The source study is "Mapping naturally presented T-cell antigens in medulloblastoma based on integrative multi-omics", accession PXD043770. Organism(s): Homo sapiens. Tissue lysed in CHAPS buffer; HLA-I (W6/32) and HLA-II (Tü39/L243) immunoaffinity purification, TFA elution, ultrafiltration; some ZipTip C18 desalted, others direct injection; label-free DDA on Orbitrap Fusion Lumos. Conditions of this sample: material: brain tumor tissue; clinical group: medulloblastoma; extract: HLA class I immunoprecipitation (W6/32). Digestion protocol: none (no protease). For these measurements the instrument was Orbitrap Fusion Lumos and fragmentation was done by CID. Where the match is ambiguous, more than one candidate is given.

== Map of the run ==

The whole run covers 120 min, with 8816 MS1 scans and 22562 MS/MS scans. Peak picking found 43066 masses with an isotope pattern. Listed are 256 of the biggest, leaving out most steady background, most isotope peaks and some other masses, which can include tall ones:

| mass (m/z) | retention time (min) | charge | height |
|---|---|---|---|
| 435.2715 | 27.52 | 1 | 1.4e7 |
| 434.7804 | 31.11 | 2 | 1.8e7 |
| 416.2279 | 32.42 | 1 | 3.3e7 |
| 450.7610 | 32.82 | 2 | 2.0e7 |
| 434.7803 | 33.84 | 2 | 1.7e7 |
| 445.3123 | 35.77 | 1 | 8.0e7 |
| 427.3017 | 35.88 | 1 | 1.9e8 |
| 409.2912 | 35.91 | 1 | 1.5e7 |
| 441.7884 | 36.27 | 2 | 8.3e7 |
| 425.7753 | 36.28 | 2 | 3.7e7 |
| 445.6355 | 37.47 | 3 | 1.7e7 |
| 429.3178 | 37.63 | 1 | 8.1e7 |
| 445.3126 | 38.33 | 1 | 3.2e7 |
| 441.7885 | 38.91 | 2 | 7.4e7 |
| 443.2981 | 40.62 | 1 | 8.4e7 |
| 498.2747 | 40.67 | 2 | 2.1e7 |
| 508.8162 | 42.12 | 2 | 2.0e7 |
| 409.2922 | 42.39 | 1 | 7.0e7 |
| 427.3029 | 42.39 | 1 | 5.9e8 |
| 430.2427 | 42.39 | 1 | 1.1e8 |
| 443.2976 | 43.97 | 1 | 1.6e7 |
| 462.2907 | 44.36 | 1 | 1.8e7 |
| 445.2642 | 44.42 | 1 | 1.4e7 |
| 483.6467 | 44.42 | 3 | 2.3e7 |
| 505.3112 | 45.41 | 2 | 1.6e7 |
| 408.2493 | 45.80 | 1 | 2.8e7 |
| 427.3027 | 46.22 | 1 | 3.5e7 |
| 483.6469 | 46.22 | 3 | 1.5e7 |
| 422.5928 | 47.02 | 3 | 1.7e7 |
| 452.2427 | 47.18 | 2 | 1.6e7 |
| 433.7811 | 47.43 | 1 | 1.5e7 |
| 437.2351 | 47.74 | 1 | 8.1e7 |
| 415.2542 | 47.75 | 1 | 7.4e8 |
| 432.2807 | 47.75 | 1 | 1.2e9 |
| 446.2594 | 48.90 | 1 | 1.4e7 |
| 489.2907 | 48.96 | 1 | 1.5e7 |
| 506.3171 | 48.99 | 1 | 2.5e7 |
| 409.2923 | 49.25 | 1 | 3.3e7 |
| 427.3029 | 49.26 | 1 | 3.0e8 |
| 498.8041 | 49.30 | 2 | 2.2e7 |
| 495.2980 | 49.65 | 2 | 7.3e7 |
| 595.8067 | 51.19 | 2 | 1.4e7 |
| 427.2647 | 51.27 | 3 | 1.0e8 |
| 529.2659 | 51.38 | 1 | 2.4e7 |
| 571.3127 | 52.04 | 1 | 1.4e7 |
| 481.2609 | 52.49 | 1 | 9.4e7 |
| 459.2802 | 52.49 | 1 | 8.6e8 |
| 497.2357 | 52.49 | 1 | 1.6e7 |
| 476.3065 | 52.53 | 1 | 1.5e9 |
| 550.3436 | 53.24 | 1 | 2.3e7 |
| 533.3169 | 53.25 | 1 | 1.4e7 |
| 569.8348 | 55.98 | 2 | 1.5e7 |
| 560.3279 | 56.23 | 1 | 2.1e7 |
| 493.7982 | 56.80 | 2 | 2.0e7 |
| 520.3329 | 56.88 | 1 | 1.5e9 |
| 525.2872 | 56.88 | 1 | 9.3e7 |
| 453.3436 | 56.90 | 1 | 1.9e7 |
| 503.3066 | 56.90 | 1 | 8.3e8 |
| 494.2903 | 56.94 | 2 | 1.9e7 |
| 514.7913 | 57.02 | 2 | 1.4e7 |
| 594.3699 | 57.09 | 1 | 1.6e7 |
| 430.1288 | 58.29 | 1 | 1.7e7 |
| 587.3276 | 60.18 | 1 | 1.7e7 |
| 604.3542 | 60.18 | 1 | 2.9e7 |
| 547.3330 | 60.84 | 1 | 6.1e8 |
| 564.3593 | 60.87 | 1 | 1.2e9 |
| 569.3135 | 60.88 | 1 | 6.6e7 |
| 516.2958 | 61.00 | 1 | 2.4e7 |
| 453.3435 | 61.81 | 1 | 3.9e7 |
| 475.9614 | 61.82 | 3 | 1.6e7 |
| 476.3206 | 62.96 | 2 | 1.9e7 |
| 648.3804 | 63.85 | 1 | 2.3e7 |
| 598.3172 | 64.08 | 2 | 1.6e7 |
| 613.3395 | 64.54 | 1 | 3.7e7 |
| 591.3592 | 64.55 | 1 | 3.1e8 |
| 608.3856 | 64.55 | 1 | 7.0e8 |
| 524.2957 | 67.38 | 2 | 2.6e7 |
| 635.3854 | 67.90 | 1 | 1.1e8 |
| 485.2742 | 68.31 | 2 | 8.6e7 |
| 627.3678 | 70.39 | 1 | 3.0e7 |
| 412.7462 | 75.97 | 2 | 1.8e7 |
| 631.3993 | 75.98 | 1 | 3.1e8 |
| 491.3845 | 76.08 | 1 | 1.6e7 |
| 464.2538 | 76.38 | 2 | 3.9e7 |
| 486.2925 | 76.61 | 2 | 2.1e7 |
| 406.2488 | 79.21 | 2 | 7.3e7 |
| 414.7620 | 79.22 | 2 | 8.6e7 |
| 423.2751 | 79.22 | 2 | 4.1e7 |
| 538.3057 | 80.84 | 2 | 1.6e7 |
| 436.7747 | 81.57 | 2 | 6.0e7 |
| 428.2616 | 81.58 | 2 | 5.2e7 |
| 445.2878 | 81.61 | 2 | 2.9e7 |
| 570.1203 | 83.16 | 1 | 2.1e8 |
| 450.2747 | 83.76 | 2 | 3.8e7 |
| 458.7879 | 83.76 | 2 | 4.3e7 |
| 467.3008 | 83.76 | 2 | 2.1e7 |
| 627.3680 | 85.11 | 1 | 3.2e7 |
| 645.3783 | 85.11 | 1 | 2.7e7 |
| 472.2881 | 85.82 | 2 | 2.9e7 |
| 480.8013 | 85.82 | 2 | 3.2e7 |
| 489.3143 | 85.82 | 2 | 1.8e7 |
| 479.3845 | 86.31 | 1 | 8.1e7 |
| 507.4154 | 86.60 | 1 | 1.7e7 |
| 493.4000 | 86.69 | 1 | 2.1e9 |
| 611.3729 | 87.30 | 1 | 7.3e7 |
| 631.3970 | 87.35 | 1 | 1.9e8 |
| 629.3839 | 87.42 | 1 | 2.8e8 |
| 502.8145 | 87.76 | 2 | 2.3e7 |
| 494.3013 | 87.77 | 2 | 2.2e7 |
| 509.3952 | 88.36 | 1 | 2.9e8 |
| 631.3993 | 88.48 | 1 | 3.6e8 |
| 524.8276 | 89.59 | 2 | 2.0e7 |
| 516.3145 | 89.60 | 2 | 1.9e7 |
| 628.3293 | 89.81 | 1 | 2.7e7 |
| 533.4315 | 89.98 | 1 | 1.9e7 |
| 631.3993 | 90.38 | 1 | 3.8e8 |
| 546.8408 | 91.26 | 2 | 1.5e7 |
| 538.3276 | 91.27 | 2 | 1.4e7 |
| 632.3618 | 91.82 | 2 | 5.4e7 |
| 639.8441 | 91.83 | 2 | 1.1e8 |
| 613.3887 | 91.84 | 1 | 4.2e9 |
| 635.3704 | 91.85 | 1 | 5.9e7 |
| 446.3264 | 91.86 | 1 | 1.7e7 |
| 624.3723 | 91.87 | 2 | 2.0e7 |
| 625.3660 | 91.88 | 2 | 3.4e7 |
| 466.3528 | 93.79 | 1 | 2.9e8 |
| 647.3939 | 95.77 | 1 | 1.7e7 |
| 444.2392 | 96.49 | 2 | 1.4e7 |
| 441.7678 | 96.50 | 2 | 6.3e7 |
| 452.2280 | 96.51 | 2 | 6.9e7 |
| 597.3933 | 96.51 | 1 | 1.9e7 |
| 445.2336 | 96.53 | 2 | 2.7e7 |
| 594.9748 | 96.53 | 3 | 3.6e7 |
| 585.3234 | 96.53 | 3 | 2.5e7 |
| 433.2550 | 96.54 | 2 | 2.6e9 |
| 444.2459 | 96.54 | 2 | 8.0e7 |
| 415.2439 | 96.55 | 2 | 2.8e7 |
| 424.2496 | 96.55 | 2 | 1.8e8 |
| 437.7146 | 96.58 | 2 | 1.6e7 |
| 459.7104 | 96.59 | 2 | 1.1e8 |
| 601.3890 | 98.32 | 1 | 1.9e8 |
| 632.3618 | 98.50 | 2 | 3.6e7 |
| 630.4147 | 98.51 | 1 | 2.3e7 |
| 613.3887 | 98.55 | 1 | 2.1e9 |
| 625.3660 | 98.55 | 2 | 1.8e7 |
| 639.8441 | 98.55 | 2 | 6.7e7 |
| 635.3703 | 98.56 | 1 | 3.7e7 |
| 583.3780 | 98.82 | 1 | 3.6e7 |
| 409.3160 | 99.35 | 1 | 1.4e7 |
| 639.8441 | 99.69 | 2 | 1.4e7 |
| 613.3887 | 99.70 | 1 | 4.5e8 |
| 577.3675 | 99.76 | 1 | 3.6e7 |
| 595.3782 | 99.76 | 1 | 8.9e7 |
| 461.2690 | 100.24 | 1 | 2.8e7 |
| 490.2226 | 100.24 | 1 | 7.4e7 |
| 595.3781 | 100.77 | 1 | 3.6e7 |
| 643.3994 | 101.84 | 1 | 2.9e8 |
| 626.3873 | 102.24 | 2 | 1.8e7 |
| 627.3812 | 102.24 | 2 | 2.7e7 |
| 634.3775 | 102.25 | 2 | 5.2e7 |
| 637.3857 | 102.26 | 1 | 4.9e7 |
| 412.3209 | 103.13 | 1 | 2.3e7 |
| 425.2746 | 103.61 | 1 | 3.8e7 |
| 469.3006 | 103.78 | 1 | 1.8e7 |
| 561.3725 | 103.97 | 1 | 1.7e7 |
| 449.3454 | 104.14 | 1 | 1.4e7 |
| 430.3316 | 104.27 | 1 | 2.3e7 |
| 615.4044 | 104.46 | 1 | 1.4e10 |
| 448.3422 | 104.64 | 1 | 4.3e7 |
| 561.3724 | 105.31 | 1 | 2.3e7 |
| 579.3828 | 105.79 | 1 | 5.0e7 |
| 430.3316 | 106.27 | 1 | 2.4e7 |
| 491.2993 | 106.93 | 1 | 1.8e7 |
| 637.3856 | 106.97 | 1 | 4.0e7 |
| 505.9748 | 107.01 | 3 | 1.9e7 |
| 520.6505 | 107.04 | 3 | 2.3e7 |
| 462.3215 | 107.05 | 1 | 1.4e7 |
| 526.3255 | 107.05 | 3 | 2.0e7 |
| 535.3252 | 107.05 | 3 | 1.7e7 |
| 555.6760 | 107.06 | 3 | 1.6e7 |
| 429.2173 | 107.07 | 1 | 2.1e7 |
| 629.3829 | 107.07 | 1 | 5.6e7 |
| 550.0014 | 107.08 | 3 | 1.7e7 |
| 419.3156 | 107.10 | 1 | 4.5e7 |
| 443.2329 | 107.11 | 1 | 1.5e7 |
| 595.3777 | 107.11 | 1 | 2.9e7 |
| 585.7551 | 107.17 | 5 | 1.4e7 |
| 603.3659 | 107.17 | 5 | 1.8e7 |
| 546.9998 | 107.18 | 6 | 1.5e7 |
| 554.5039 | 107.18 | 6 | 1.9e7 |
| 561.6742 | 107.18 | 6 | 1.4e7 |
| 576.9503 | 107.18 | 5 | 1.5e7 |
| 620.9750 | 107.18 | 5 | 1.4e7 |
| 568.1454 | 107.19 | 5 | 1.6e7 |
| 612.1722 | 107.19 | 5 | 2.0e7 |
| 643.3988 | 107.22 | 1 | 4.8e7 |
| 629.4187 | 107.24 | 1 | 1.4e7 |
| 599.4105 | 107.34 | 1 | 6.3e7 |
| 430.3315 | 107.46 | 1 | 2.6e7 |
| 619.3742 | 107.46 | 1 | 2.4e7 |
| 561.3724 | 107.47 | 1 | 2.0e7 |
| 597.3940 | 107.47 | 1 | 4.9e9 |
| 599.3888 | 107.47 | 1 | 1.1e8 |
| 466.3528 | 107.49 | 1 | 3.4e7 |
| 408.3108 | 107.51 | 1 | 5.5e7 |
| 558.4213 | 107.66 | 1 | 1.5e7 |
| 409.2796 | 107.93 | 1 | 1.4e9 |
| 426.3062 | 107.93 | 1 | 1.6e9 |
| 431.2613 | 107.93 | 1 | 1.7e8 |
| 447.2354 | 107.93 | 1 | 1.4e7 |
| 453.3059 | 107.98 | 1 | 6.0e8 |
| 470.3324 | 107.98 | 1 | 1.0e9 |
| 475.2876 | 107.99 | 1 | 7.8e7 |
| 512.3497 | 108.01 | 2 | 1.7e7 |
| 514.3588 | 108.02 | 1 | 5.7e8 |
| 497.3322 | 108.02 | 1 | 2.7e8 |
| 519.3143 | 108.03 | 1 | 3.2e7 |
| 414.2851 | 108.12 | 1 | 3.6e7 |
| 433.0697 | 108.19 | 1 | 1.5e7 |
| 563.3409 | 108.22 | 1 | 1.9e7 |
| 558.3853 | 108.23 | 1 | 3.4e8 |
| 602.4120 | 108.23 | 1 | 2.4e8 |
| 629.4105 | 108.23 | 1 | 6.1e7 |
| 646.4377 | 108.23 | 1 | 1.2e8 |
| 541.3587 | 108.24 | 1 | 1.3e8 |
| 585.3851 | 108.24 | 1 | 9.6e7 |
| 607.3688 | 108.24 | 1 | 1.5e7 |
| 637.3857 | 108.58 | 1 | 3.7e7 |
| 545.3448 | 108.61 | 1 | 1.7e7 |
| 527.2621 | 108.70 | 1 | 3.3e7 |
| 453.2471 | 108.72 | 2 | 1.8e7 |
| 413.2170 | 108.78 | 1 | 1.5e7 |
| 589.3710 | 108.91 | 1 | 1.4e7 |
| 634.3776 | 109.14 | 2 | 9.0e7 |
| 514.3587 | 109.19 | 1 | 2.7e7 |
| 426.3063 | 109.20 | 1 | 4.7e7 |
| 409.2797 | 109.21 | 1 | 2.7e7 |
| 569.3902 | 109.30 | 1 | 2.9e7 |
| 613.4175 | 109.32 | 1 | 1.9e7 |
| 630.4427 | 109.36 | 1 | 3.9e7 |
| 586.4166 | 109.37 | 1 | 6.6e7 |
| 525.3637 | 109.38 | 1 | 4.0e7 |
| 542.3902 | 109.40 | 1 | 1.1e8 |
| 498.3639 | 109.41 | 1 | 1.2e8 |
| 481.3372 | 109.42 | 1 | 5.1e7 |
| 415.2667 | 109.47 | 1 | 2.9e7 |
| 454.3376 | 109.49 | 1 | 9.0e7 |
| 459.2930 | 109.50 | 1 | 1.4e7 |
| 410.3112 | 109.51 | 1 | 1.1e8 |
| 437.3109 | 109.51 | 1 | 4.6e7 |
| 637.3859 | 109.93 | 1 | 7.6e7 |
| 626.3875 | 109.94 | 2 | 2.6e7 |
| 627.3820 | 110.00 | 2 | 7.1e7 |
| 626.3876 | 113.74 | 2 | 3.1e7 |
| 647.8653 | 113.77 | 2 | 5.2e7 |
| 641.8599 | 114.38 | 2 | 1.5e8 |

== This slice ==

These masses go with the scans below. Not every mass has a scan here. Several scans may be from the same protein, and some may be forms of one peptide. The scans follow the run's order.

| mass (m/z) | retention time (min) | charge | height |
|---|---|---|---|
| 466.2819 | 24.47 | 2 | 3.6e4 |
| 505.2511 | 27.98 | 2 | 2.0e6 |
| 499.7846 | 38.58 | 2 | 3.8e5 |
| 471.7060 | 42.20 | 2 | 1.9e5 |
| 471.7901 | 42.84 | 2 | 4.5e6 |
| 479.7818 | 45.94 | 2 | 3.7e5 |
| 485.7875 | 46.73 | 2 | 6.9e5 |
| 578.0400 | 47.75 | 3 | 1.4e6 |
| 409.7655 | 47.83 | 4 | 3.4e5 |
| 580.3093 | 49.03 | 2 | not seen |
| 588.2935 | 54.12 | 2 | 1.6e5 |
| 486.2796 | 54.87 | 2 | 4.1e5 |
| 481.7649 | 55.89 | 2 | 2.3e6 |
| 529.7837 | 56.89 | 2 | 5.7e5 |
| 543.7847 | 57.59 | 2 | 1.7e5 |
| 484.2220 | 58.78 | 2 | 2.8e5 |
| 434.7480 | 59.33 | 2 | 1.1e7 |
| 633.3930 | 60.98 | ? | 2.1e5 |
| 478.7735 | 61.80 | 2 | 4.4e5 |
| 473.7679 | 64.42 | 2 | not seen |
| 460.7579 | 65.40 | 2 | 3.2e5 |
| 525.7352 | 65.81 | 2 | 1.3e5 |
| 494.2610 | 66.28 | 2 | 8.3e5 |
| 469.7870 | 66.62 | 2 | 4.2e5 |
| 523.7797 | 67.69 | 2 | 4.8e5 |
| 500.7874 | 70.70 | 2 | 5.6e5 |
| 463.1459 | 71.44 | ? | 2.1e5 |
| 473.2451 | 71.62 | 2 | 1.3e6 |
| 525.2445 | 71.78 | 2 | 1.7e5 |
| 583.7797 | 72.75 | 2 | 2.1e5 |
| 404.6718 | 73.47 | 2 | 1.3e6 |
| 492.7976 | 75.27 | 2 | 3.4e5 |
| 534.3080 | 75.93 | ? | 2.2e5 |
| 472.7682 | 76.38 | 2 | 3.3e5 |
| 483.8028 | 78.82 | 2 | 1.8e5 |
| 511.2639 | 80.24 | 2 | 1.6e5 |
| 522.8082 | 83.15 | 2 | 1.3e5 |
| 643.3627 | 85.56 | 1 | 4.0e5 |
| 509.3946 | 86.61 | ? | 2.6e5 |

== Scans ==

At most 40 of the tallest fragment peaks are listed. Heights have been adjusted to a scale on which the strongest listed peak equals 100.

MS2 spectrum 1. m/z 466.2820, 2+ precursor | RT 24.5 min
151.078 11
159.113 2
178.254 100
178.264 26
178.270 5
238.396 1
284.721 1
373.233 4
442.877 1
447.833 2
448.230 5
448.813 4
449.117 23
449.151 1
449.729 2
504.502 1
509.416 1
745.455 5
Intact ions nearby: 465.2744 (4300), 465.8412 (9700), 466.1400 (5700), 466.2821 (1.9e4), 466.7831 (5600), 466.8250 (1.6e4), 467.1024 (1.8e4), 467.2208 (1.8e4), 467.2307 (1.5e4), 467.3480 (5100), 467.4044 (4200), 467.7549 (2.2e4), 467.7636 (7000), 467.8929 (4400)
Peak assignments: no assignments
Hits: none found

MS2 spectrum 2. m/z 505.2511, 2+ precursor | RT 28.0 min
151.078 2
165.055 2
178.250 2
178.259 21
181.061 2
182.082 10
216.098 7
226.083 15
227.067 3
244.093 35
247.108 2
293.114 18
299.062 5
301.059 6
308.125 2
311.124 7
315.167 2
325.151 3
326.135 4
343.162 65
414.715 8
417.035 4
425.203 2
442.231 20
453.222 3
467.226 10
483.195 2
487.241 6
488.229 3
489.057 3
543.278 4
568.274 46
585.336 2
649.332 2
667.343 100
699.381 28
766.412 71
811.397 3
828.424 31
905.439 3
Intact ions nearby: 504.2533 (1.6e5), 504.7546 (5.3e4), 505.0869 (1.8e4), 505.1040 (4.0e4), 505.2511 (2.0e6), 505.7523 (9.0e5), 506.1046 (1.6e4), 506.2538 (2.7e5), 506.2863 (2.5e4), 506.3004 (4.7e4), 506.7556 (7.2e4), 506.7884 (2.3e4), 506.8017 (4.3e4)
Peak assignments: y1 182.082 | y2 311.124 | y3 467.226 | y4 568.274 | y5 667.343 | y6 766.412 | b2 244.093 | b3 343.162 | b4 442.231 | b5 543.278 | b6 699.381 | b7 828.424 | b7 2+ 414.715 | y2-H2O 293.114 | y5-H2O 649.332 | b2-H2O 226.083 | b2-NH3 227.067 | b3-H2O 325.151 | b3-NH3 326.135 | b4-NH3 425.203 | b7-NH3 811.397 | a2 216.098 | a3 315.167
Hits:
1. NEVVTREY	0.99
From: Large ribosomal subunit protein eL31 (RPL31, P62899)

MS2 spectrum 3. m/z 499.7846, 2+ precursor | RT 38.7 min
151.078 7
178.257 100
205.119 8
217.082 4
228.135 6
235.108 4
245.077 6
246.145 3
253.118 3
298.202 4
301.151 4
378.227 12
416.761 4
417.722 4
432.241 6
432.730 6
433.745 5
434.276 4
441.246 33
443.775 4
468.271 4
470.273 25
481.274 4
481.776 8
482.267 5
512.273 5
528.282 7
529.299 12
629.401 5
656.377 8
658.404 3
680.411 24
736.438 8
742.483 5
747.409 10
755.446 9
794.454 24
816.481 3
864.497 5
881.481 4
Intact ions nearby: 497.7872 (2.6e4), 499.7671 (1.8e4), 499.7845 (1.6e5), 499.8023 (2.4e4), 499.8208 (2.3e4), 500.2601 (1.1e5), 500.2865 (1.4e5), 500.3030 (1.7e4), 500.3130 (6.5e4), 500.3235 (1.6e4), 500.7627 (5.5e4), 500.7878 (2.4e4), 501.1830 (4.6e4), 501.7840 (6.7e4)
Peak assignments: y2 205.119 | y5 529.299 | b4 470.273 | b6 680.411 | b7 794.454 | b8 881.481 | b8 2+ 441.246 | y3-H2O 301.151 | y5-NH3 512.273 | b8-NH3 2+ 432.730
Hits:
1. IRAEPLNSV	0.99
From: U6 snRNA-associated Sm-like protein LSm8 (LSM8, O95777)

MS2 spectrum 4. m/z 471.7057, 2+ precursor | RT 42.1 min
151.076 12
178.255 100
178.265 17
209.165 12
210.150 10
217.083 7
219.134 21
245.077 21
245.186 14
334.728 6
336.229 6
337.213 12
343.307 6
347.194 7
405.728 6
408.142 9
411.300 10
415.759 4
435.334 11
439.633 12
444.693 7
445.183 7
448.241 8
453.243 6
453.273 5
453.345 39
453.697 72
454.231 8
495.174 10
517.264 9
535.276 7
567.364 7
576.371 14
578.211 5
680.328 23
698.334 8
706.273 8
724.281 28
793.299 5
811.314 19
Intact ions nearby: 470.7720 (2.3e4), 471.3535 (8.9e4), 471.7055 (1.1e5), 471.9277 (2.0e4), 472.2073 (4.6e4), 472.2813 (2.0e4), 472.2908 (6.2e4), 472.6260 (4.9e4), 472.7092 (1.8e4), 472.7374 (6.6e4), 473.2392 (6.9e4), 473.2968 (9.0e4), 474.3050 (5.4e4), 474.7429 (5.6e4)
Peak assignments: y2 219.134 | y3 347.194 | y4 448.241 | y5 535.276 | y6 698.334 | b2 245.077 | b3 408.142 | b4 495.174 | b6 724.281 | b7 811.314 | y5-H2O 517.264 | y6-H2O 680.328 | b5-H2O 578.211 | b6-H2O 706.273 | b7-H2O 793.299 | a2 217.083
Hits:
1. DEYSTQSL	0.99
From: Spectrin beta chain, non-erythrocytic 1 (SPTBN1, Q01082)

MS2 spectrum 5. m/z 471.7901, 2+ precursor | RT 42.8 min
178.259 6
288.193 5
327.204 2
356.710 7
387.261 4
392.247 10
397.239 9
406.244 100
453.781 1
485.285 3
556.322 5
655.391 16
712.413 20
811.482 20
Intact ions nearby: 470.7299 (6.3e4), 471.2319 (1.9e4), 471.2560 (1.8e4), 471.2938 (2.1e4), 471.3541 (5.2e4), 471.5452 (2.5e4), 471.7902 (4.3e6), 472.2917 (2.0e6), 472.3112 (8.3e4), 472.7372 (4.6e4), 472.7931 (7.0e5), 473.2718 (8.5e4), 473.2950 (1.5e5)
Peak assignments: y3 288.193 | y4 387.261 | b4 485.285 | b5 556.322 | b6 655.391 | b7 712.413 | b7 2+ 356.710 | b8 811.482 | b8 2+ 406.244 | b8-H2O 2+ 397.239 | int VAVG 327.204
Hits:
1. RQTVAVGVI	0.99
From: Elongation factor 1-alpha 1 (EEF1A1, P68104) (or a close relative)

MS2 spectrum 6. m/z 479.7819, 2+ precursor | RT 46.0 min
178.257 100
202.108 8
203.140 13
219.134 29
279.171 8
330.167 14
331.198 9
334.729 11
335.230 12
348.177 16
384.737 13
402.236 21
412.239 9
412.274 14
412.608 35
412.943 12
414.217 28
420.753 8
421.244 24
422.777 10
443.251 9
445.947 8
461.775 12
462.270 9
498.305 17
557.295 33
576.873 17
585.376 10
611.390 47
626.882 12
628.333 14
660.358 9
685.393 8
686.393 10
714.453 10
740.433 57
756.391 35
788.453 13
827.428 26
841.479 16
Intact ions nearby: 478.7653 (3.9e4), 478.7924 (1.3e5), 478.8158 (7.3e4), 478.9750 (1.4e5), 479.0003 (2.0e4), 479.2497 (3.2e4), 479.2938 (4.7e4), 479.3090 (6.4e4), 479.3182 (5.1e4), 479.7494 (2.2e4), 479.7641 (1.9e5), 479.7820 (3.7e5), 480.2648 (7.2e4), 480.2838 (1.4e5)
Peak assignments: y2 219.134 | y3 348.177 | y6 660.358 | y7 788.453 | b5 498.305 | b6 611.390 | b7 740.433 | b8 841.479 | b8 2+ 421.244 | y3-H2O 330.167 | y4-H2O 443.251 | b8-H2O 2+ 412.239
Hits:
1. GLKQALETV	0.99
From: Cytoplasmic dynein 1 heavy chain 1 (DYNC1H1, Q14204)
Likely also present: DEKALAQAL/2 at m/z 479.76, with y2 203.140 | y3 331.198 | y4 402.236 | b5 557.295 | b6 628.333 | y7 714.453 | b7 756.391 | b8 827.428

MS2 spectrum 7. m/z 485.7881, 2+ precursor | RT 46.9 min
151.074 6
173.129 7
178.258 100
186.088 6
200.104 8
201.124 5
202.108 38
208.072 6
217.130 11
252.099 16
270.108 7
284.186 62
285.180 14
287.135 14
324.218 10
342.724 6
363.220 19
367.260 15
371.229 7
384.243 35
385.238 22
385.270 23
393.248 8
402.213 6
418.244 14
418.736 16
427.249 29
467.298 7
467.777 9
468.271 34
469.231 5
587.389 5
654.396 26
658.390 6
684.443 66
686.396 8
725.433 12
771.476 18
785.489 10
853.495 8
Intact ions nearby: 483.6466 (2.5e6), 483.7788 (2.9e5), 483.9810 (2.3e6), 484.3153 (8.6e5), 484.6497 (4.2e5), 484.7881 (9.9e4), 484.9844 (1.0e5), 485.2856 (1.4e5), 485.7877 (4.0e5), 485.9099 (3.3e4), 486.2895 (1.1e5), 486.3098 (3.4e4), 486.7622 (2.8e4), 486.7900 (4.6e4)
Peak assignments: y5 587.389 | y6 684.443 | y6 2+ 342.724 | y7 785.489 | y7 2+ 393.248 | b2 186.088 | b3 287.135 | b8 853.495 | b8 2+ 427.249 | y7-H2O 2+ 384.243 | b3-NH3 270.108 | b8-H2O 2+ 418.244 | b8-NH3 2+ 418.736
Hits:
1. GQTPISRLV	0.95
From: Ankyrin repeat and SOCS box protein 8 (ASB8, Q9H765)

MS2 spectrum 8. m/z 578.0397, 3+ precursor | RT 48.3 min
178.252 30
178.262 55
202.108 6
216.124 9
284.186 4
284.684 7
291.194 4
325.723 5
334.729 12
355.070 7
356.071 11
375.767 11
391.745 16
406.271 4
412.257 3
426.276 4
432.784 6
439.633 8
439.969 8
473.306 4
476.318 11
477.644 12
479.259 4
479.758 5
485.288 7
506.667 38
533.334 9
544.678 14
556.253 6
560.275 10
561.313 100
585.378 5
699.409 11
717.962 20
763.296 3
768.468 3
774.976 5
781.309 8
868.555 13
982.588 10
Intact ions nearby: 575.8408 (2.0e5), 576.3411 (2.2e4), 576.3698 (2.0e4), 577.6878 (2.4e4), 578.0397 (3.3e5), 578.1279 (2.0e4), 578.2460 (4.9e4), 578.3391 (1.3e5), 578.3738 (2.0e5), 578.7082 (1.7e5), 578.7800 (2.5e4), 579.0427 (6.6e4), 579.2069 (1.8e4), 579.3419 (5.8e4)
Peak assignments: y9 868.555 | y14 2+ 717.962 | b6 2+ 325.723 | b8 2+ 432.784 | b5-H2O 476.318
Hits:
1. LLAPVRLTGLVTVLGPL	0.30
From: WD repeat-containing protein 97 (WDR97, A6NE52), if the peptide is right

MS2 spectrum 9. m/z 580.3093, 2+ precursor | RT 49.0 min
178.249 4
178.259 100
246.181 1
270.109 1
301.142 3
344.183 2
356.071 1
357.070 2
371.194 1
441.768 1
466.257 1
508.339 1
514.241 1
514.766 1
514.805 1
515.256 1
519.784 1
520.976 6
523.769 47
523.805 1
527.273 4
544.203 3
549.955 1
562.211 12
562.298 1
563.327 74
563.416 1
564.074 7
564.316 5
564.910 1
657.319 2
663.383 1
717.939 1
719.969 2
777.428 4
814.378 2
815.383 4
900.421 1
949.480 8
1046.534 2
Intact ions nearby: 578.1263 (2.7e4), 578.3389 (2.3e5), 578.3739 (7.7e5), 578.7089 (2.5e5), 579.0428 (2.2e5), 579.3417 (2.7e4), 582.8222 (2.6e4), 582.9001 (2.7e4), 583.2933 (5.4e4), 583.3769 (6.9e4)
Peak assignments: y2 246.181 | y5 564.316 | y6 663.383 | y7 777.428 | y9 949.480 | y10 1046.534 | y10 2+ 523.769 | y10-H2O 2+ 514.766 | y10-NH3 2+ 515.256 | int PGD 270.109
Hits:
1. LPGDNVGFNVK	0.98
From: Elongation factor 1-alpha 1 (EEF1A1, P68104) (or a close relative)

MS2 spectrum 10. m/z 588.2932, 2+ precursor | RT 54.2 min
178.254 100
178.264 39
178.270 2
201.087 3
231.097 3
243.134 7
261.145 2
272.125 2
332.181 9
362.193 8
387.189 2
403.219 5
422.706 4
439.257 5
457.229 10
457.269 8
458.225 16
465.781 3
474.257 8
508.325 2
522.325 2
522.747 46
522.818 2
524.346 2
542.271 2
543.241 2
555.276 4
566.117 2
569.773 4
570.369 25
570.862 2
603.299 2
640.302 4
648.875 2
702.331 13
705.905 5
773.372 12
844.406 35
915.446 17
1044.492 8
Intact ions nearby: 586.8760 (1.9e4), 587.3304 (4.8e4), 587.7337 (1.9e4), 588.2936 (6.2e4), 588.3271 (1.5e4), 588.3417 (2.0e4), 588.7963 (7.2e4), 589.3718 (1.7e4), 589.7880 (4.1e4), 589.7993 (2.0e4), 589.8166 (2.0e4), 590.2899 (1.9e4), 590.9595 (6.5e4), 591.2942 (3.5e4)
Peak assignments: y2 261.145 | y3 332.181 | y4 403.219 | y5 474.257 | y6 603.299 | b3 387.189 | b6 702.331 | b7 773.372 | b8 844.406 | b8 2+ 422.706 | b9 915.446 | b9 2+ 458.225 | b10 1044.492 | b10 2+ 522.747 | y2-H2O 243.134 | b5-H2O 555.276 | a2 231.097 | int EA 201.087 | int EAA 272.125
Hits:
1. [+42.0106]-SEKSVEAAAEL	0.98
From: Parathymosin (PTMS, P20962)

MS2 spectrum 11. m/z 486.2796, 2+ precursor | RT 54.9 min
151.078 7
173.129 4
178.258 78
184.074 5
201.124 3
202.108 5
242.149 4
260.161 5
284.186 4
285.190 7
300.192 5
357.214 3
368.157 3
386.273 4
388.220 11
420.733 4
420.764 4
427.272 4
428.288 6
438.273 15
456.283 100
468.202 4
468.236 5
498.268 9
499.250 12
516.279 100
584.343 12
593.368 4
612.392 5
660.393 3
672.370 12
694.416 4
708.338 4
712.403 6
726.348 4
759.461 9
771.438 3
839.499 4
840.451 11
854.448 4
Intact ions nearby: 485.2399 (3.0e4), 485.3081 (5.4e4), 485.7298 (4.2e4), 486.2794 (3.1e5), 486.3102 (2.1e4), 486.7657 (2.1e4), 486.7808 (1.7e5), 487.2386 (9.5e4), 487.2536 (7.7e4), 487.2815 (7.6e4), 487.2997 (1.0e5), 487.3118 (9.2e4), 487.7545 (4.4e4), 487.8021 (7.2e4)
Peak assignments: y2 260.161 | y3 388.220 | y4 516.279 | y6 672.370 | y7 771.438 | b2 201.124 | b3 300.192 | b4 357.214 | b5 456.283 | b6 584.343 | b7 712.403 | y2-H2O 242.149 | y4-H2O 498.268 | y4-NH3 499.250 | b5-H2O 438.273 | a2 173.129 | a5 428.288
Hits:
1. SLVGVQQQL	0.99
From: Spectrin beta chain, non-erythrocytic 1 (SPTBN1, Q01082)

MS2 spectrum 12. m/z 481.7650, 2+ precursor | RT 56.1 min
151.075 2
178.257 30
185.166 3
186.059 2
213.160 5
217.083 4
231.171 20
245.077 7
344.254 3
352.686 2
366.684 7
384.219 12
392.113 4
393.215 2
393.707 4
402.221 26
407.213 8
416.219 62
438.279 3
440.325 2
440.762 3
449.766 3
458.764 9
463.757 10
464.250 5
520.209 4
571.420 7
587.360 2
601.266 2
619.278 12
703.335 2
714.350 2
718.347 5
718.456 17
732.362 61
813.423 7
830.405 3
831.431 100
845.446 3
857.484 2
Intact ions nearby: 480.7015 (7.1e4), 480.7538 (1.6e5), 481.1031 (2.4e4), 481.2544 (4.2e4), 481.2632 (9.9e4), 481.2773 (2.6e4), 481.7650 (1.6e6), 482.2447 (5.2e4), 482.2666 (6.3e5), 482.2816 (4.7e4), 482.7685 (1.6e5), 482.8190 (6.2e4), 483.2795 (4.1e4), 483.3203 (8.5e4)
Peak assignments: y2 231.171 | y3 344.254 | y5 571.420 | y6 718.456 | b2 245.077 | b3 392.113 | b4 520.209 | b5 619.278 | b6 732.362 | b6 2+ 366.684 | b7 831.431 | b7 2+ 416.219 | y2-H2O 213.160 | b5-H2O 601.266 | b6-H2O 714.350 | b7-H2O 813.423 | b7-H2O 2+ 407.213 | a2 217.083 | p-CH4SO 2+ 449.766 | int KVLV 440.325
Hits:
1. DEM[+15.9949]KVLVL	0.99
From: Spectrin beta chain, non-erythrocytic 1 (SPTBN1, Q01082)

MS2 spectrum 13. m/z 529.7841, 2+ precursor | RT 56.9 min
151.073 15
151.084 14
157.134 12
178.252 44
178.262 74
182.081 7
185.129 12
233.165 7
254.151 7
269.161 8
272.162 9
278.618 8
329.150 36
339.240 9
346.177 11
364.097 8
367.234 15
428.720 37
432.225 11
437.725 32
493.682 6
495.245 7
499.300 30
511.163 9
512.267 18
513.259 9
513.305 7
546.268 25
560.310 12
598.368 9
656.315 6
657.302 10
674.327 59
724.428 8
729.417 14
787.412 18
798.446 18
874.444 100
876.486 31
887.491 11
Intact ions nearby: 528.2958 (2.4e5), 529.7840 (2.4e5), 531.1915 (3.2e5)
Peak assignments: y2 269.161 | y3 432.225 | y4 546.268 | y5 674.327 | y6 787.412 | y7 874.444 | y7 2+ 437.725 | b2 185.129 | b3 272.162 | b5 513.305 | y5-NH3 657.302 | y5-NH3 2+ 329.150 | y7-H2O 2+ 428.720 | b3-H2O 254.151 | b4-H2O 367.234 | a2 157.134
Hits:
1. ALSIQNYHL	0.99
From: Spectrin beta chain, non-erythrocytic 1 (SPTBN1, Q01082) (or a close relative)

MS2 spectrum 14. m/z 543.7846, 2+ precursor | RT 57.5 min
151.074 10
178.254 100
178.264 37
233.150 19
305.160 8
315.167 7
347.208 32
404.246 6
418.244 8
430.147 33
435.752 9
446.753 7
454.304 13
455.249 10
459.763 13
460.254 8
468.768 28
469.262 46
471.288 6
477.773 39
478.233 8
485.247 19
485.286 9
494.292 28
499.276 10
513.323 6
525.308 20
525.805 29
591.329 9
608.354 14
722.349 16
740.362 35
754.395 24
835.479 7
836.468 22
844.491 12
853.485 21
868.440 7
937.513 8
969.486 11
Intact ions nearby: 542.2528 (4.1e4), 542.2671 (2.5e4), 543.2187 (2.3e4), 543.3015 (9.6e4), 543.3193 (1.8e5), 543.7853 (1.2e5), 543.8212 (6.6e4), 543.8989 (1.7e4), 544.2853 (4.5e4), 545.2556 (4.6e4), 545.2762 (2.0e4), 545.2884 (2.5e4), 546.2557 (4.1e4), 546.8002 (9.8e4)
Peak assignments: y6 740.362 | b3 347.208 | b5 591.329 | b6 754.395 | b7 868.440 | b8 969.486 | b8 2+ 485.247 | y3-H2O 315.167 | y4-H2O 478.233 | y6-H2O 722.349
Hits:
1. KAFPFYNTV	0.99
From: Baculoviral IAP repeat-containing protein 1 (NAIP, Q13075)

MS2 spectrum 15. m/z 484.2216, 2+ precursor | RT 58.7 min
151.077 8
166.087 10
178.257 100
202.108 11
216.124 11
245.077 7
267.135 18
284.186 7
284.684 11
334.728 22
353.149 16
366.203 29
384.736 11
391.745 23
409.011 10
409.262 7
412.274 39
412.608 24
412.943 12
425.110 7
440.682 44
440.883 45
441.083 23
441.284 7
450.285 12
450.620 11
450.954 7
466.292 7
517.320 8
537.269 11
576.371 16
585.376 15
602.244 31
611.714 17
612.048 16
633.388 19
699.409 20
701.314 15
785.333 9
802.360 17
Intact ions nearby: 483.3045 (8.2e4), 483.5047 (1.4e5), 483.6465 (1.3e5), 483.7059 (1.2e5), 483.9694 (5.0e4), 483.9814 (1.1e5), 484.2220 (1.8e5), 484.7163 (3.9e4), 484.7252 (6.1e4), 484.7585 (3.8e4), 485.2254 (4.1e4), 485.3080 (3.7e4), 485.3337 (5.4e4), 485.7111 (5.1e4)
Peak assignments: y1 166.087 | y2 267.135 | y3 366.203 | y5 537.269 | b2 245.077 | b6 602.244 | b7 701.314 | b8 802.360 | b8-NH3 785.333
Hits:
1. DESVGNVTF	0.99
From: Interferon alpha/beta receptor 1 (IFNAR1, P17181)

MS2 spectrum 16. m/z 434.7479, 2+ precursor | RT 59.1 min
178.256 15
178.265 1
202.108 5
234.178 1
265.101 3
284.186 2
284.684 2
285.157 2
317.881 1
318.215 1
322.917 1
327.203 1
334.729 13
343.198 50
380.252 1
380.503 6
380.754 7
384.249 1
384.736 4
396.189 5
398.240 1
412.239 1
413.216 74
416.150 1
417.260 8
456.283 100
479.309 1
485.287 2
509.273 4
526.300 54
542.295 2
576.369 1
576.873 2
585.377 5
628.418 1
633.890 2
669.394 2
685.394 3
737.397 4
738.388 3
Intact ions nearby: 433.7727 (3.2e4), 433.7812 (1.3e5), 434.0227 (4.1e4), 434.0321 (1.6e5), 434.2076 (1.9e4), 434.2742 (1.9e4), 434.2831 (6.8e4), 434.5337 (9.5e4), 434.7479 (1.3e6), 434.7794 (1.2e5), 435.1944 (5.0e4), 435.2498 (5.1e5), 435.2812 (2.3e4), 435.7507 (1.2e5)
Peak assignments: y3 343.198 | y4 456.283 | b3 285.157 | b4 413.216 | b5 526.300 | b7 737.397 | y7-NH3 738.388 | b4-NH3 396.189 | b5-NH3 509.273
Hits:
1. LNGQLPNL	0.55
2. AQGGVLPNI	0.30

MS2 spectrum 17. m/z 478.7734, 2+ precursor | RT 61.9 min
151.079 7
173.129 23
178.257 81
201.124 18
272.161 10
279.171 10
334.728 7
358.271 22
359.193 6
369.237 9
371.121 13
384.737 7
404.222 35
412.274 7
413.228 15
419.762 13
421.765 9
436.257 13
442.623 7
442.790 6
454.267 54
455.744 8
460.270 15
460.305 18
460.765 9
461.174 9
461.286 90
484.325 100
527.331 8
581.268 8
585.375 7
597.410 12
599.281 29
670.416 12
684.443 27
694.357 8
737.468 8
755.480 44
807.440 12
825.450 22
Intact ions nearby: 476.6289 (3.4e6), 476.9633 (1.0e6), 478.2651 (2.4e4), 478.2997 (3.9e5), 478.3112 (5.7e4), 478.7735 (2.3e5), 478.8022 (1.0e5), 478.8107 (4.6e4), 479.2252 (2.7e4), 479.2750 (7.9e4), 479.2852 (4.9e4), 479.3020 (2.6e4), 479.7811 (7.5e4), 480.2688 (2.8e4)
Peak assignments: y3 358.271 | y6 670.416 | b6 599.281 | b8 825.450 | b6-H2O 581.268 | b7-H2O 694.357 | b8-H2O 807.440
Hits:
1. GQTPSQLLI	0.90
From: Lipopolysaccharide-responsive and beige-like anchor protein (LRBA, P50851) (or a close relative)

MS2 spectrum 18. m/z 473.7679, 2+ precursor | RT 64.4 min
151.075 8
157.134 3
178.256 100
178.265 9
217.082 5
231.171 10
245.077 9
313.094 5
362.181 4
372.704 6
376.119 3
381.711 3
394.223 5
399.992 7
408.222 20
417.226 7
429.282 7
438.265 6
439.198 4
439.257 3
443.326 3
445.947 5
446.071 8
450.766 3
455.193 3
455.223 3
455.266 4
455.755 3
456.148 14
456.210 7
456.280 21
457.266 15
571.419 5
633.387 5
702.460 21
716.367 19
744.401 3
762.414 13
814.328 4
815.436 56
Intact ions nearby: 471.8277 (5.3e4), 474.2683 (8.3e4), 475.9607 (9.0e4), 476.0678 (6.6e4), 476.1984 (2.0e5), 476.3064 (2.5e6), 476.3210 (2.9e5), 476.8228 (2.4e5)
Compared with scan 12, the neutral mass is about 15.99 Da lighter. The peaks in common include scan 12's b2, y2 and y5. Moved by the same mass, divided by the ion's charge: that scan's b3 to 376.119, b6 to 716.367, b7 to 815.436, b7 2+ to 408.222, y6 to 702.460.
Peak assignments: y2 231.171 | y4 443.326 | y5 571.419 | y6 702.460 | b2 245.077 | b3 376.119 | b6 716.367 | b7 815.436 | b7 2+ 408.222 | a2 217.082
Hits:
1. DEMKVLVL	0.99
From: Spectrin beta chain, non-erythrocytic 1 (SPTBN1, Q01082)

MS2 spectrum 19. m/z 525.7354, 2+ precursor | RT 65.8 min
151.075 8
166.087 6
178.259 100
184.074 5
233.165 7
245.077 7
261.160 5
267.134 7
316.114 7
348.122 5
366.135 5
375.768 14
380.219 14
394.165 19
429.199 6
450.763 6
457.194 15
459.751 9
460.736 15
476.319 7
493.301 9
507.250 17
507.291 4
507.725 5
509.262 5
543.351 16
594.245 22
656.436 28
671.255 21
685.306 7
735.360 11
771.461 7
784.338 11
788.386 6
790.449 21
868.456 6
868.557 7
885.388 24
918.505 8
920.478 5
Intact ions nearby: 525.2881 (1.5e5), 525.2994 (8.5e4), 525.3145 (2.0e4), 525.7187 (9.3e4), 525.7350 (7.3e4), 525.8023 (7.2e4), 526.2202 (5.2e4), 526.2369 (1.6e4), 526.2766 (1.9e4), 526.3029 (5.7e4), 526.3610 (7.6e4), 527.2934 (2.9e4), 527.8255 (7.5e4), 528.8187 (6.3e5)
Peak assignments: y1 166.087 | y2 267.134 | y3 380.219 | y4 509.262 | y6 735.360 | b2 245.077 | b3 316.114 | b6 671.255 | b7 784.338 | b8 885.388 | y7-H2O 788.386
Hits:
1. DEAPEELTF	0.99
From: U3 small nucleolar RNA-associated protein NOL7 (NOL7, Q9UMY1)
Likely also present: KLSTIIDM[+15.9949]L/2 at m/z 525.30, with y3 394.165 | y4 507.250 | b5 543.351 | b6 656.436 | b7 771.461 | b8 918.505

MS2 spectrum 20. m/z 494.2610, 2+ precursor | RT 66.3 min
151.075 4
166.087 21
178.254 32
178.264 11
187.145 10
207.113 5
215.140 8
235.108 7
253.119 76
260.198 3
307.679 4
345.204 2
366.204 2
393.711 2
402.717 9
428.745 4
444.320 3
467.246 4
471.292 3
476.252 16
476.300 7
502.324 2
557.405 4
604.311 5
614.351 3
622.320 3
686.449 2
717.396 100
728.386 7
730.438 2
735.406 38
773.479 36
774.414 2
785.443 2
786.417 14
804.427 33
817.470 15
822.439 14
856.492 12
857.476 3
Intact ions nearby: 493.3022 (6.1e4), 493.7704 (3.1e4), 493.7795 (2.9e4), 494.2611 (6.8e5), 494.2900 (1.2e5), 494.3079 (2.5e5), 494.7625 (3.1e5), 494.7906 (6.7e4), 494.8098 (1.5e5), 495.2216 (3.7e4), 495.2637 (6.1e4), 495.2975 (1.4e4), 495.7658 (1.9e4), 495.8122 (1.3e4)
Peak assignments: y1 166.087 | y2 253.119 | y3 366.204 | b5 622.320 | b6 735.406 | b7 822.439 | y2-H2O 235.108 | b5-H2O 604.311 | b6-H2O 717.396 | b7-H2O 804.427 | b7-H2O 2+ 402.717
Hits:
1. EELHIISF	0.90
From: Signal transducer and activator of transcription 2 (STAT2, P52630)
Likely also present: TLSEIKALL/2 at m/z 494.31, with b2 215.140 | y4 444.320 | y5 557.405 | y6 686.449 | y7 773.479

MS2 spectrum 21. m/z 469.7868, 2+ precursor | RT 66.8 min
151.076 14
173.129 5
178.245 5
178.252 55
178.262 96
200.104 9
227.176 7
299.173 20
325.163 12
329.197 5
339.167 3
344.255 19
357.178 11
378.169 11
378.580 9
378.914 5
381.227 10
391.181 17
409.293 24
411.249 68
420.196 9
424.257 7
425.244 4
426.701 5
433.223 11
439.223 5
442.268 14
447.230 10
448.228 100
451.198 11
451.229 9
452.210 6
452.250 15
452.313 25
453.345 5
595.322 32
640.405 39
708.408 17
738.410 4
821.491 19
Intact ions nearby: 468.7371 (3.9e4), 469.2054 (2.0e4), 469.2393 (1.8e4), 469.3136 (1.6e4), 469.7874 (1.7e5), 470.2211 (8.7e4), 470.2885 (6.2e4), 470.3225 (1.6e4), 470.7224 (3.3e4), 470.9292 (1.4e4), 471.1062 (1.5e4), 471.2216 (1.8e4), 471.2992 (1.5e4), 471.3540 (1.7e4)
Peak assignments: y3 344.255 | y6 640.405 | b2 200.104 | b3 299.173 | b6 595.322 | b7 708.408 | b8 821.491
Hits:
1. AQVPAQLLV	0.99
From: Monocyte differentiation antigen CD14 (CD14, P08571)

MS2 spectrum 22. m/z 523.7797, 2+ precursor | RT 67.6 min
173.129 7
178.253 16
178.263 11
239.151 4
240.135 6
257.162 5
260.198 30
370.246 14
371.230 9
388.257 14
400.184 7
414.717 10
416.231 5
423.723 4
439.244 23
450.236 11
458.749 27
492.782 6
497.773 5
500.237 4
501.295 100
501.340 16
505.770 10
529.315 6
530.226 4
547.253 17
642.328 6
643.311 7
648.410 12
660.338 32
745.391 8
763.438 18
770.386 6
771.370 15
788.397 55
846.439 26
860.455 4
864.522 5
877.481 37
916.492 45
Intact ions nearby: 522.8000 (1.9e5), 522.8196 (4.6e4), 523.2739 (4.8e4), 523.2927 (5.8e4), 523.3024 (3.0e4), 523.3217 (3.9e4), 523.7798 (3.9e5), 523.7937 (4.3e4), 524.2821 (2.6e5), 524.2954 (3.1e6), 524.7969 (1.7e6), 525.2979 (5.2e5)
Peak assignments: y3 416.231 | y4 529.315 | y6 745.391 | y7 846.439 | y7 2+ 423.723 | y7-H2O 2+ 414.717 | b5-H2O 500.237 | a2 173.129
Hits:
1. SLTSEIHFL	0.90
From: CDK5 regulatory subunit-associated protein 2 (CDK5RAP2, Q96SN8)
Likely also present: GLNDFIQKI/2 at m/z 524.30, with y2 260.198 | y3 388.257 | b4 400.184 | y4 501.340 | b5 547.253 | y5 648.410 | b6 660.338 | y6 763.438 | b7 788.397 | y7 877.481 | b8 916.492

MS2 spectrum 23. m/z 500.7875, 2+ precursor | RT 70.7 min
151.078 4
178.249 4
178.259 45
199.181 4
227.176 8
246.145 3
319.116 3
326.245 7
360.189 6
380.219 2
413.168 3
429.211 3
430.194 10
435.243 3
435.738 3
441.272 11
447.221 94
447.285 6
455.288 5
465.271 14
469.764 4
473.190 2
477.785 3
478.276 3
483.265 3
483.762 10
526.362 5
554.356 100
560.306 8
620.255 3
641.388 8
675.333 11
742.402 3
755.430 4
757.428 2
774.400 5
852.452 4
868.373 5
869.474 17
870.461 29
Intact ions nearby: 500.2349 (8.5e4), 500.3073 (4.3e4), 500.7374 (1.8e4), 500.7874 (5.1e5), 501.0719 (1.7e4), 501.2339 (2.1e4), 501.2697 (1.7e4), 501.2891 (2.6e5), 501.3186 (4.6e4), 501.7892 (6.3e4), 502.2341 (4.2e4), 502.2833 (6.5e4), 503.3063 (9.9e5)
Peak assignments: y2 246.145 | y3 360.189 | y4 447.221 | y5 560.306 | y6 675.333 | y7 774.400 | b2 227.176 | b3 326.245 | b4 441.272 | b5 554.356 | b6 641.388 | b7 755.430 | b8 869.474 | y4-H2O 429.211 | y4-NH3 430.194 | y8-NH3 870.461 | b8-NH3 852.452 | a2 199.181 | a5 526.362
Hits:
1. ILVDISNNL	0.99
From: Metalloreductase STEAP4 (STEAP4, Q687X5)

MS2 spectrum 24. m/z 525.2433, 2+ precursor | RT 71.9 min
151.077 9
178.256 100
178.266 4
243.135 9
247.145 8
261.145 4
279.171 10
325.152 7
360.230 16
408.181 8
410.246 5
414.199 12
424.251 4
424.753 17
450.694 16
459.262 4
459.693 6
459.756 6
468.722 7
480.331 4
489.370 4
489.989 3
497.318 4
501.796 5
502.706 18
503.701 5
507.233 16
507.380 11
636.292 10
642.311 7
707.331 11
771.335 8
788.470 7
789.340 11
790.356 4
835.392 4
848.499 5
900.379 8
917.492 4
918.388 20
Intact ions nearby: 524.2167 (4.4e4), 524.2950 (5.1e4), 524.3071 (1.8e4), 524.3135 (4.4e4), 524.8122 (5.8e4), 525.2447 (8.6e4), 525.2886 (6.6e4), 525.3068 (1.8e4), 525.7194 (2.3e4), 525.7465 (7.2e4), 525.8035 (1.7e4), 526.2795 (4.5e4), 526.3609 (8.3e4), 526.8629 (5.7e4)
Peak assignments: y2 261.145 | y3 408.181 | y5 636.292 | y6 707.331 | y7 835.392 | b4 414.199 | b6 642.311 | b7 789.340 | b8 918.388 | y2-H2O 243.135 | b3-H2O 325.152 | b7-H2O 771.335 | b8-H2O 900.379
Hits:
1. [+42.0106]-ATQADLM[+15.9949]EL	0.99
From: Catenin beta-1 (CTNNB1, P35222)

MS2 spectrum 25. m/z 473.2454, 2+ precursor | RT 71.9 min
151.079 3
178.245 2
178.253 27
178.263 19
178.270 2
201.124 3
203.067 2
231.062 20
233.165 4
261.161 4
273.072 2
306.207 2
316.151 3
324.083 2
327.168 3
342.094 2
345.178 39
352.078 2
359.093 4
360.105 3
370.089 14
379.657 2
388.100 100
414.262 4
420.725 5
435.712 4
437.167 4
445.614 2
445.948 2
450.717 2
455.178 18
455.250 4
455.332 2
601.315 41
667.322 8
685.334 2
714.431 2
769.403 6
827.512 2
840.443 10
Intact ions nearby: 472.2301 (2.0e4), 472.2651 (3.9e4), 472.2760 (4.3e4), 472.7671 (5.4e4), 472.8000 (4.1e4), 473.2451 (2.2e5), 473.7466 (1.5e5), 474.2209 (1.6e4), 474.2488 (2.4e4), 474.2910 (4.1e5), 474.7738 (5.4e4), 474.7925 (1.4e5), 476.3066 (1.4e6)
Peak assignments: y4 345.178 | y7 685.334 | b2 261.161 | b5 601.315 | b7 769.403 | b8 840.443 | y4-H2O 327.168 | y7-H2O 667.322 | a2 233.165
Hits:
1. FLGPWPAAS	0.99
From: Alpha-2-macroglobulin receptor-associated protein (LRPAP1, P30533)

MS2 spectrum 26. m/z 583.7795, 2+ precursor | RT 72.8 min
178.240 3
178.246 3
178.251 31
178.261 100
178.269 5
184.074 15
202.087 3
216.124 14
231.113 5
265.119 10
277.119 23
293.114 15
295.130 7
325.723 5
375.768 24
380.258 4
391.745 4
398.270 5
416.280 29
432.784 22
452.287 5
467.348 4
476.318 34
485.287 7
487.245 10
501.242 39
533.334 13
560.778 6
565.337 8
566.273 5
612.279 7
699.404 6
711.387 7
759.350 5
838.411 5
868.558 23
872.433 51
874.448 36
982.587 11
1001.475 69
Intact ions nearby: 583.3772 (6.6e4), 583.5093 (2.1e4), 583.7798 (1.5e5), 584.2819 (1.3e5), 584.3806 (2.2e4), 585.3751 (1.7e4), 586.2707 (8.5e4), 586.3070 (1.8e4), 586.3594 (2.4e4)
Peak assignments: y2 295.130 | y5 711.387 | y6 874.448 | b2 293.114 | b4 612.279 | b5 759.350 | b6 872.433 | b7 1001.475 | b7 2+ 501.242 | y2-H2O 277.119 | a2 265.119
Hits:
1. YEYRFLEF	0.99
From: Raftlin (RFTN1, Q14699)

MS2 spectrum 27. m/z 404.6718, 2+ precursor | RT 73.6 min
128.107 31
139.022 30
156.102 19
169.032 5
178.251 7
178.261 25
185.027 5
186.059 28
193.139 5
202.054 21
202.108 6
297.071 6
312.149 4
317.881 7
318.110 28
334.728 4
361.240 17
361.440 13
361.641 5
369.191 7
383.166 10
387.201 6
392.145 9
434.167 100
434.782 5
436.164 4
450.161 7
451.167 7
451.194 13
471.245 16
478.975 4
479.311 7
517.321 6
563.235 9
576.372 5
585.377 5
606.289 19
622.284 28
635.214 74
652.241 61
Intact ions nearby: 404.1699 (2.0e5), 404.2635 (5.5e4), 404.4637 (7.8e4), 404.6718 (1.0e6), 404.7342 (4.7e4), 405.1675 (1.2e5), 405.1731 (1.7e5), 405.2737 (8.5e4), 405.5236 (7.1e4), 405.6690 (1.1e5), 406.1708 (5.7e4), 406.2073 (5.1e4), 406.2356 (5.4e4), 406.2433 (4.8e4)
Peak assignments: no assignments
Hits: unidentified

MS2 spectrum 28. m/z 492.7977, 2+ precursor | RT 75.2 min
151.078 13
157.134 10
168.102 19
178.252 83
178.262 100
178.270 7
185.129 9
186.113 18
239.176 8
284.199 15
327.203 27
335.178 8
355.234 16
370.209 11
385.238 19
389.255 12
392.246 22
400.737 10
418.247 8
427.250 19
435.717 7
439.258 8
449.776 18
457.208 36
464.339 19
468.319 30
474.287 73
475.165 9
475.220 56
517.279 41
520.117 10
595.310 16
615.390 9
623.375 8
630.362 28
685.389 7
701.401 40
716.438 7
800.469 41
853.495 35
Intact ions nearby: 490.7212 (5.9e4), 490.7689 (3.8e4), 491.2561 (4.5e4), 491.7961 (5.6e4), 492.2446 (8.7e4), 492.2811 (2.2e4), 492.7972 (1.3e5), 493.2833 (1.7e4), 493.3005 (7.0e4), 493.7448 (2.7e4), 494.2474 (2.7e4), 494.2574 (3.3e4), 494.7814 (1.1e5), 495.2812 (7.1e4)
Peak assignments: y3 370.209 | y4 517.279 | y5 630.362 | y6 701.401 | y7 800.469 | y7 2+ 400.737 | b2 185.129 | b3 284.199 | b4 355.234 | b5 468.319 | b6 615.390 | b7 716.438 | b8 853.495 | b8 2+ 427.250 | b8-H2O 2+ 418.247 | a2 157.134
Hits:
1. ALVAIFTHL	0.99
From: Cytoplasmic dynein 1 heavy chain 1 (DYNC1H1, Q14204)

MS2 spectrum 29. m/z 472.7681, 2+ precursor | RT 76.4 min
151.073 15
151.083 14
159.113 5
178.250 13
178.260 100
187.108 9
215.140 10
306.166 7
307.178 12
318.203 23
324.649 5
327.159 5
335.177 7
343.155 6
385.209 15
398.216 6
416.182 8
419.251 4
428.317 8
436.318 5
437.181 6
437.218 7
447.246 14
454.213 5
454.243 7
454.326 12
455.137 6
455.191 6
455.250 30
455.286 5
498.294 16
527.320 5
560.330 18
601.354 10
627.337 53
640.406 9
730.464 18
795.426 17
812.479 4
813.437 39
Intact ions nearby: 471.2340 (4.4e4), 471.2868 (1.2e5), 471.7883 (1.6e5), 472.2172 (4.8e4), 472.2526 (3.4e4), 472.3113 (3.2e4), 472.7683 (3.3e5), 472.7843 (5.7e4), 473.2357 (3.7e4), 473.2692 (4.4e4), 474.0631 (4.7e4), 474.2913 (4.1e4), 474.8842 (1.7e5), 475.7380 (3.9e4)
Peak assignments: y3 318.203 | y4 447.246 | y5 560.330 | b4 385.209 | b5 498.294 | b6 627.337 | b8 813.437 | b8-H2O 795.426 | int LLEV 455.286
Hits:
1. VGDLLEVSL	0.65
2. ALAELESVL	0.20

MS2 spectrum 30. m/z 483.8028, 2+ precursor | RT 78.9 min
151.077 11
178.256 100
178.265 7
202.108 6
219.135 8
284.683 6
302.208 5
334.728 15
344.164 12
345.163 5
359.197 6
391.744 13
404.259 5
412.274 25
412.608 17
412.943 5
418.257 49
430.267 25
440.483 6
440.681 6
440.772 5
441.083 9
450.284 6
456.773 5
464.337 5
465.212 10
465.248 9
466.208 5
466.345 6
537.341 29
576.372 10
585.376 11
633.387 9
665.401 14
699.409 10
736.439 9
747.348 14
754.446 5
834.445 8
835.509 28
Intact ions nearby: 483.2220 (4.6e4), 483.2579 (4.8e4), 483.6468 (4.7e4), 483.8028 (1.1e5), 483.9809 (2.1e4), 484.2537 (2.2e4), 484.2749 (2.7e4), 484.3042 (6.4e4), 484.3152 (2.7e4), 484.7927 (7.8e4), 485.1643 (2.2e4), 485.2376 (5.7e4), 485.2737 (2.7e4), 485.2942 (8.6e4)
Peak assignments: y3 302.208 | y4 430.267 | y7 754.446 | b5 537.341 | b6 665.401 | b7 736.439 | b8 835.509
Hits:
1. VLPNIQAVL	0.99
From: Histone H2A type 1-B/E (H2AC4, P04908) (or a close relative)

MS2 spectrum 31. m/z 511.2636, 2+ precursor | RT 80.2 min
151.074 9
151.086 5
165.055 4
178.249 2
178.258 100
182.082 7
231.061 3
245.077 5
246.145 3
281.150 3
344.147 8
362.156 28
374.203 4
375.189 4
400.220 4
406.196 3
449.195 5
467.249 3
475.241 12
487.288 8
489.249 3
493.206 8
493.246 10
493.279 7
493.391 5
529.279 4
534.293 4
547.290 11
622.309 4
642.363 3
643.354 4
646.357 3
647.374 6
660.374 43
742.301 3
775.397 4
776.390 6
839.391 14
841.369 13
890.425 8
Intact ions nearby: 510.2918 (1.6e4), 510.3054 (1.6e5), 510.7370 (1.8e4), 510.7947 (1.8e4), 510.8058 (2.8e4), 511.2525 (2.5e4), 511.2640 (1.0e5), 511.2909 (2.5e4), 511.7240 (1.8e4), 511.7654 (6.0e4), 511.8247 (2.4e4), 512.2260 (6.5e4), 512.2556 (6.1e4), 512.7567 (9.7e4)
Peak assignments: y3 362.156 | y4 475.241 | y5 622.309 | b4 400.220 | b5 547.290 | b6 660.374 | b7 775.397 | b8 890.425 | y3-H2O 344.147 | b5-H2O 529.279 | b6-H2O 642.363
Hits:
1. ALNTFIDDL	0.99
From: Putative lipid scramblase CLPTM1 (CLPTM1, O96005)

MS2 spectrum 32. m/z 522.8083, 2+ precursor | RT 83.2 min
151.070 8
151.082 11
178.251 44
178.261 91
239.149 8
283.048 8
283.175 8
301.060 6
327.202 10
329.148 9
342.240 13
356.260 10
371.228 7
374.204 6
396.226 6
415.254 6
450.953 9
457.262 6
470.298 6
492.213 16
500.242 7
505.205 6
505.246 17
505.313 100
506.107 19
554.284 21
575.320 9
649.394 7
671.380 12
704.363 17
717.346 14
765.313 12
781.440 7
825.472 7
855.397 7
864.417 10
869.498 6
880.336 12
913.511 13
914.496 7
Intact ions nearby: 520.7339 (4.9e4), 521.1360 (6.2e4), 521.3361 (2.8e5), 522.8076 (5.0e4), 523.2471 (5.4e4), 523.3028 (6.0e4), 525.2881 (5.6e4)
Peak assignments: y6 649.394 | b5 396.226 | b10 913.511
Hits:
1. AGAPVYLAAVL	0.60
From: Histone H2A type 1-B/E (H2AC4, P04908) (or a close relative), if the peptide is right

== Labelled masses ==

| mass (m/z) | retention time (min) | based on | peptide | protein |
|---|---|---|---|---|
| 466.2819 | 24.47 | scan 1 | unassigned | - |
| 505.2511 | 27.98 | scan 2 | NEVVTREY | RPL31 |
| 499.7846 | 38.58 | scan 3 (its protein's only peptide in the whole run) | IRAEPLNSV | LSM8 (rests on one peptide) |
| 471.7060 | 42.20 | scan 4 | DEYSTQSL | SPTBN1 |
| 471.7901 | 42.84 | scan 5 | RQTVAVGVI | EEF1A1 (or a close relative) |
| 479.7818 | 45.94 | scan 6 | GLKQALETV | DYNC1H1 |
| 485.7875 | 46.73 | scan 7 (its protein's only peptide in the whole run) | GQTPISRLV | ASB8 (rests on one peptide) |
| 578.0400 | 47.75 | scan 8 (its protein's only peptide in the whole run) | LLAPVRLTGLVTVLGPL (only a guess) | WDR97, if the peptide is right (rests on one peptide) |
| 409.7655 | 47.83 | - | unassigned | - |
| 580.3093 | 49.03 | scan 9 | LPGDNVGFNVK | EEF1A1 (or a close relative) |
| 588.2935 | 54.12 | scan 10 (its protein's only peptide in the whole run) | [+42.0106]-SEKSVEAAAEL | PTMS (rests on one peptide) |
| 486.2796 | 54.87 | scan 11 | SLVGVQQQL | SPTBN1 |
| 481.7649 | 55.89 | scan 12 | DEM[+15.9949]KVLVL | SPTBN1 |
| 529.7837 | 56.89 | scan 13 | ALSIQNYHL | SPTBN1 (or a close relative) |
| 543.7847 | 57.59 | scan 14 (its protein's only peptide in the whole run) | KAFPFYNTV | NAIP (rests on one peptide) |
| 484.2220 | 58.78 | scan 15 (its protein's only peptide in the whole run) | DESVGNVTF | IFNAR1 (rests on one peptide) |
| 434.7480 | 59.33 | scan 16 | LNGQLPNL (uncertain) | - |
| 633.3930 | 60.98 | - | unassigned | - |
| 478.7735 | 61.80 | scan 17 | GQTPSQLLI | LRBA (or a close relative) |
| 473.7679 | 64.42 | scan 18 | DEMKVLVL | SPTBN1 |
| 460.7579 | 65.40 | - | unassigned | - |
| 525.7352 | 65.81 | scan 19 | DEAPEELTF | NOL7 |
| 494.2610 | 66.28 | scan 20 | EELHIISF | STAT2 |
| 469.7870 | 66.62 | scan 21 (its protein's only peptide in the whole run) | AQVPAQLLV | CD14 (rests on one peptide) |
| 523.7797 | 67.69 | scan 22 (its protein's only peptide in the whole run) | SLTSEIHFL | CDK5RAP2 (rests on one peptide) |
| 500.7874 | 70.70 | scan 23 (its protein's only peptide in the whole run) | ILVDISNNL | STEAP4 (rests on one peptide) |
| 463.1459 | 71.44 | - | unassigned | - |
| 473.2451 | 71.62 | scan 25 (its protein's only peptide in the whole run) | FLGPWPAAS | LRPAP1 (rests on one peptide) |
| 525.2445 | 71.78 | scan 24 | [+42.0106]-ATQADLM[+15.9949]EL | CTNNB1 |
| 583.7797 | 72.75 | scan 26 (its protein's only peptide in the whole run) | YEYRFLEF | RFTN1 (rests on one peptide) |
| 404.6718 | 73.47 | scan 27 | unassigned | - |
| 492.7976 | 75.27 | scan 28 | ALVAIFTHL | DYNC1H1 |
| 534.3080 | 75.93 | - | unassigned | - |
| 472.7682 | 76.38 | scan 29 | VGDLLEVSL (uncertain) | - |
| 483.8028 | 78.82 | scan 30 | VLPNIQAVL | H2AC4 (or a close relative) |
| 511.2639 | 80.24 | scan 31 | ALNTFIDDL | CLPTM1 |
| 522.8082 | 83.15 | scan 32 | AGAPVYLAAVL (uncertain) | H2AC4 (or a close relative), if the peptide is right |
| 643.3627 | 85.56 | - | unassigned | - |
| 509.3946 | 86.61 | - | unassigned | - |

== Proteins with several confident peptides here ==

- Scans 4, 11, 12, 13 and 18: 4 peptides of Spectrin beta chain, non-erythrocytic 1 (SPTBN1, Q01082). These scans cover residues 333-341, 545-552, 775-782 and 954-962 of its 2364 residues. 1 of the peptides could also come from a close relative.
- Scans 5 and 9: 2 peptides of Elongation factor 1-alpha 1 (EEF1A1, P68104). These scans cover residues 303-313 and 430-438 of its 462 residues. Each could also come from a close relative.
- Scans 6 and 28: 2 peptides of Cytoplasmic dynein 1 heavy chain 1 (DYNC1H1, Q14204). These scans cover residues 321-329 and 356-364 of its 4646 residues.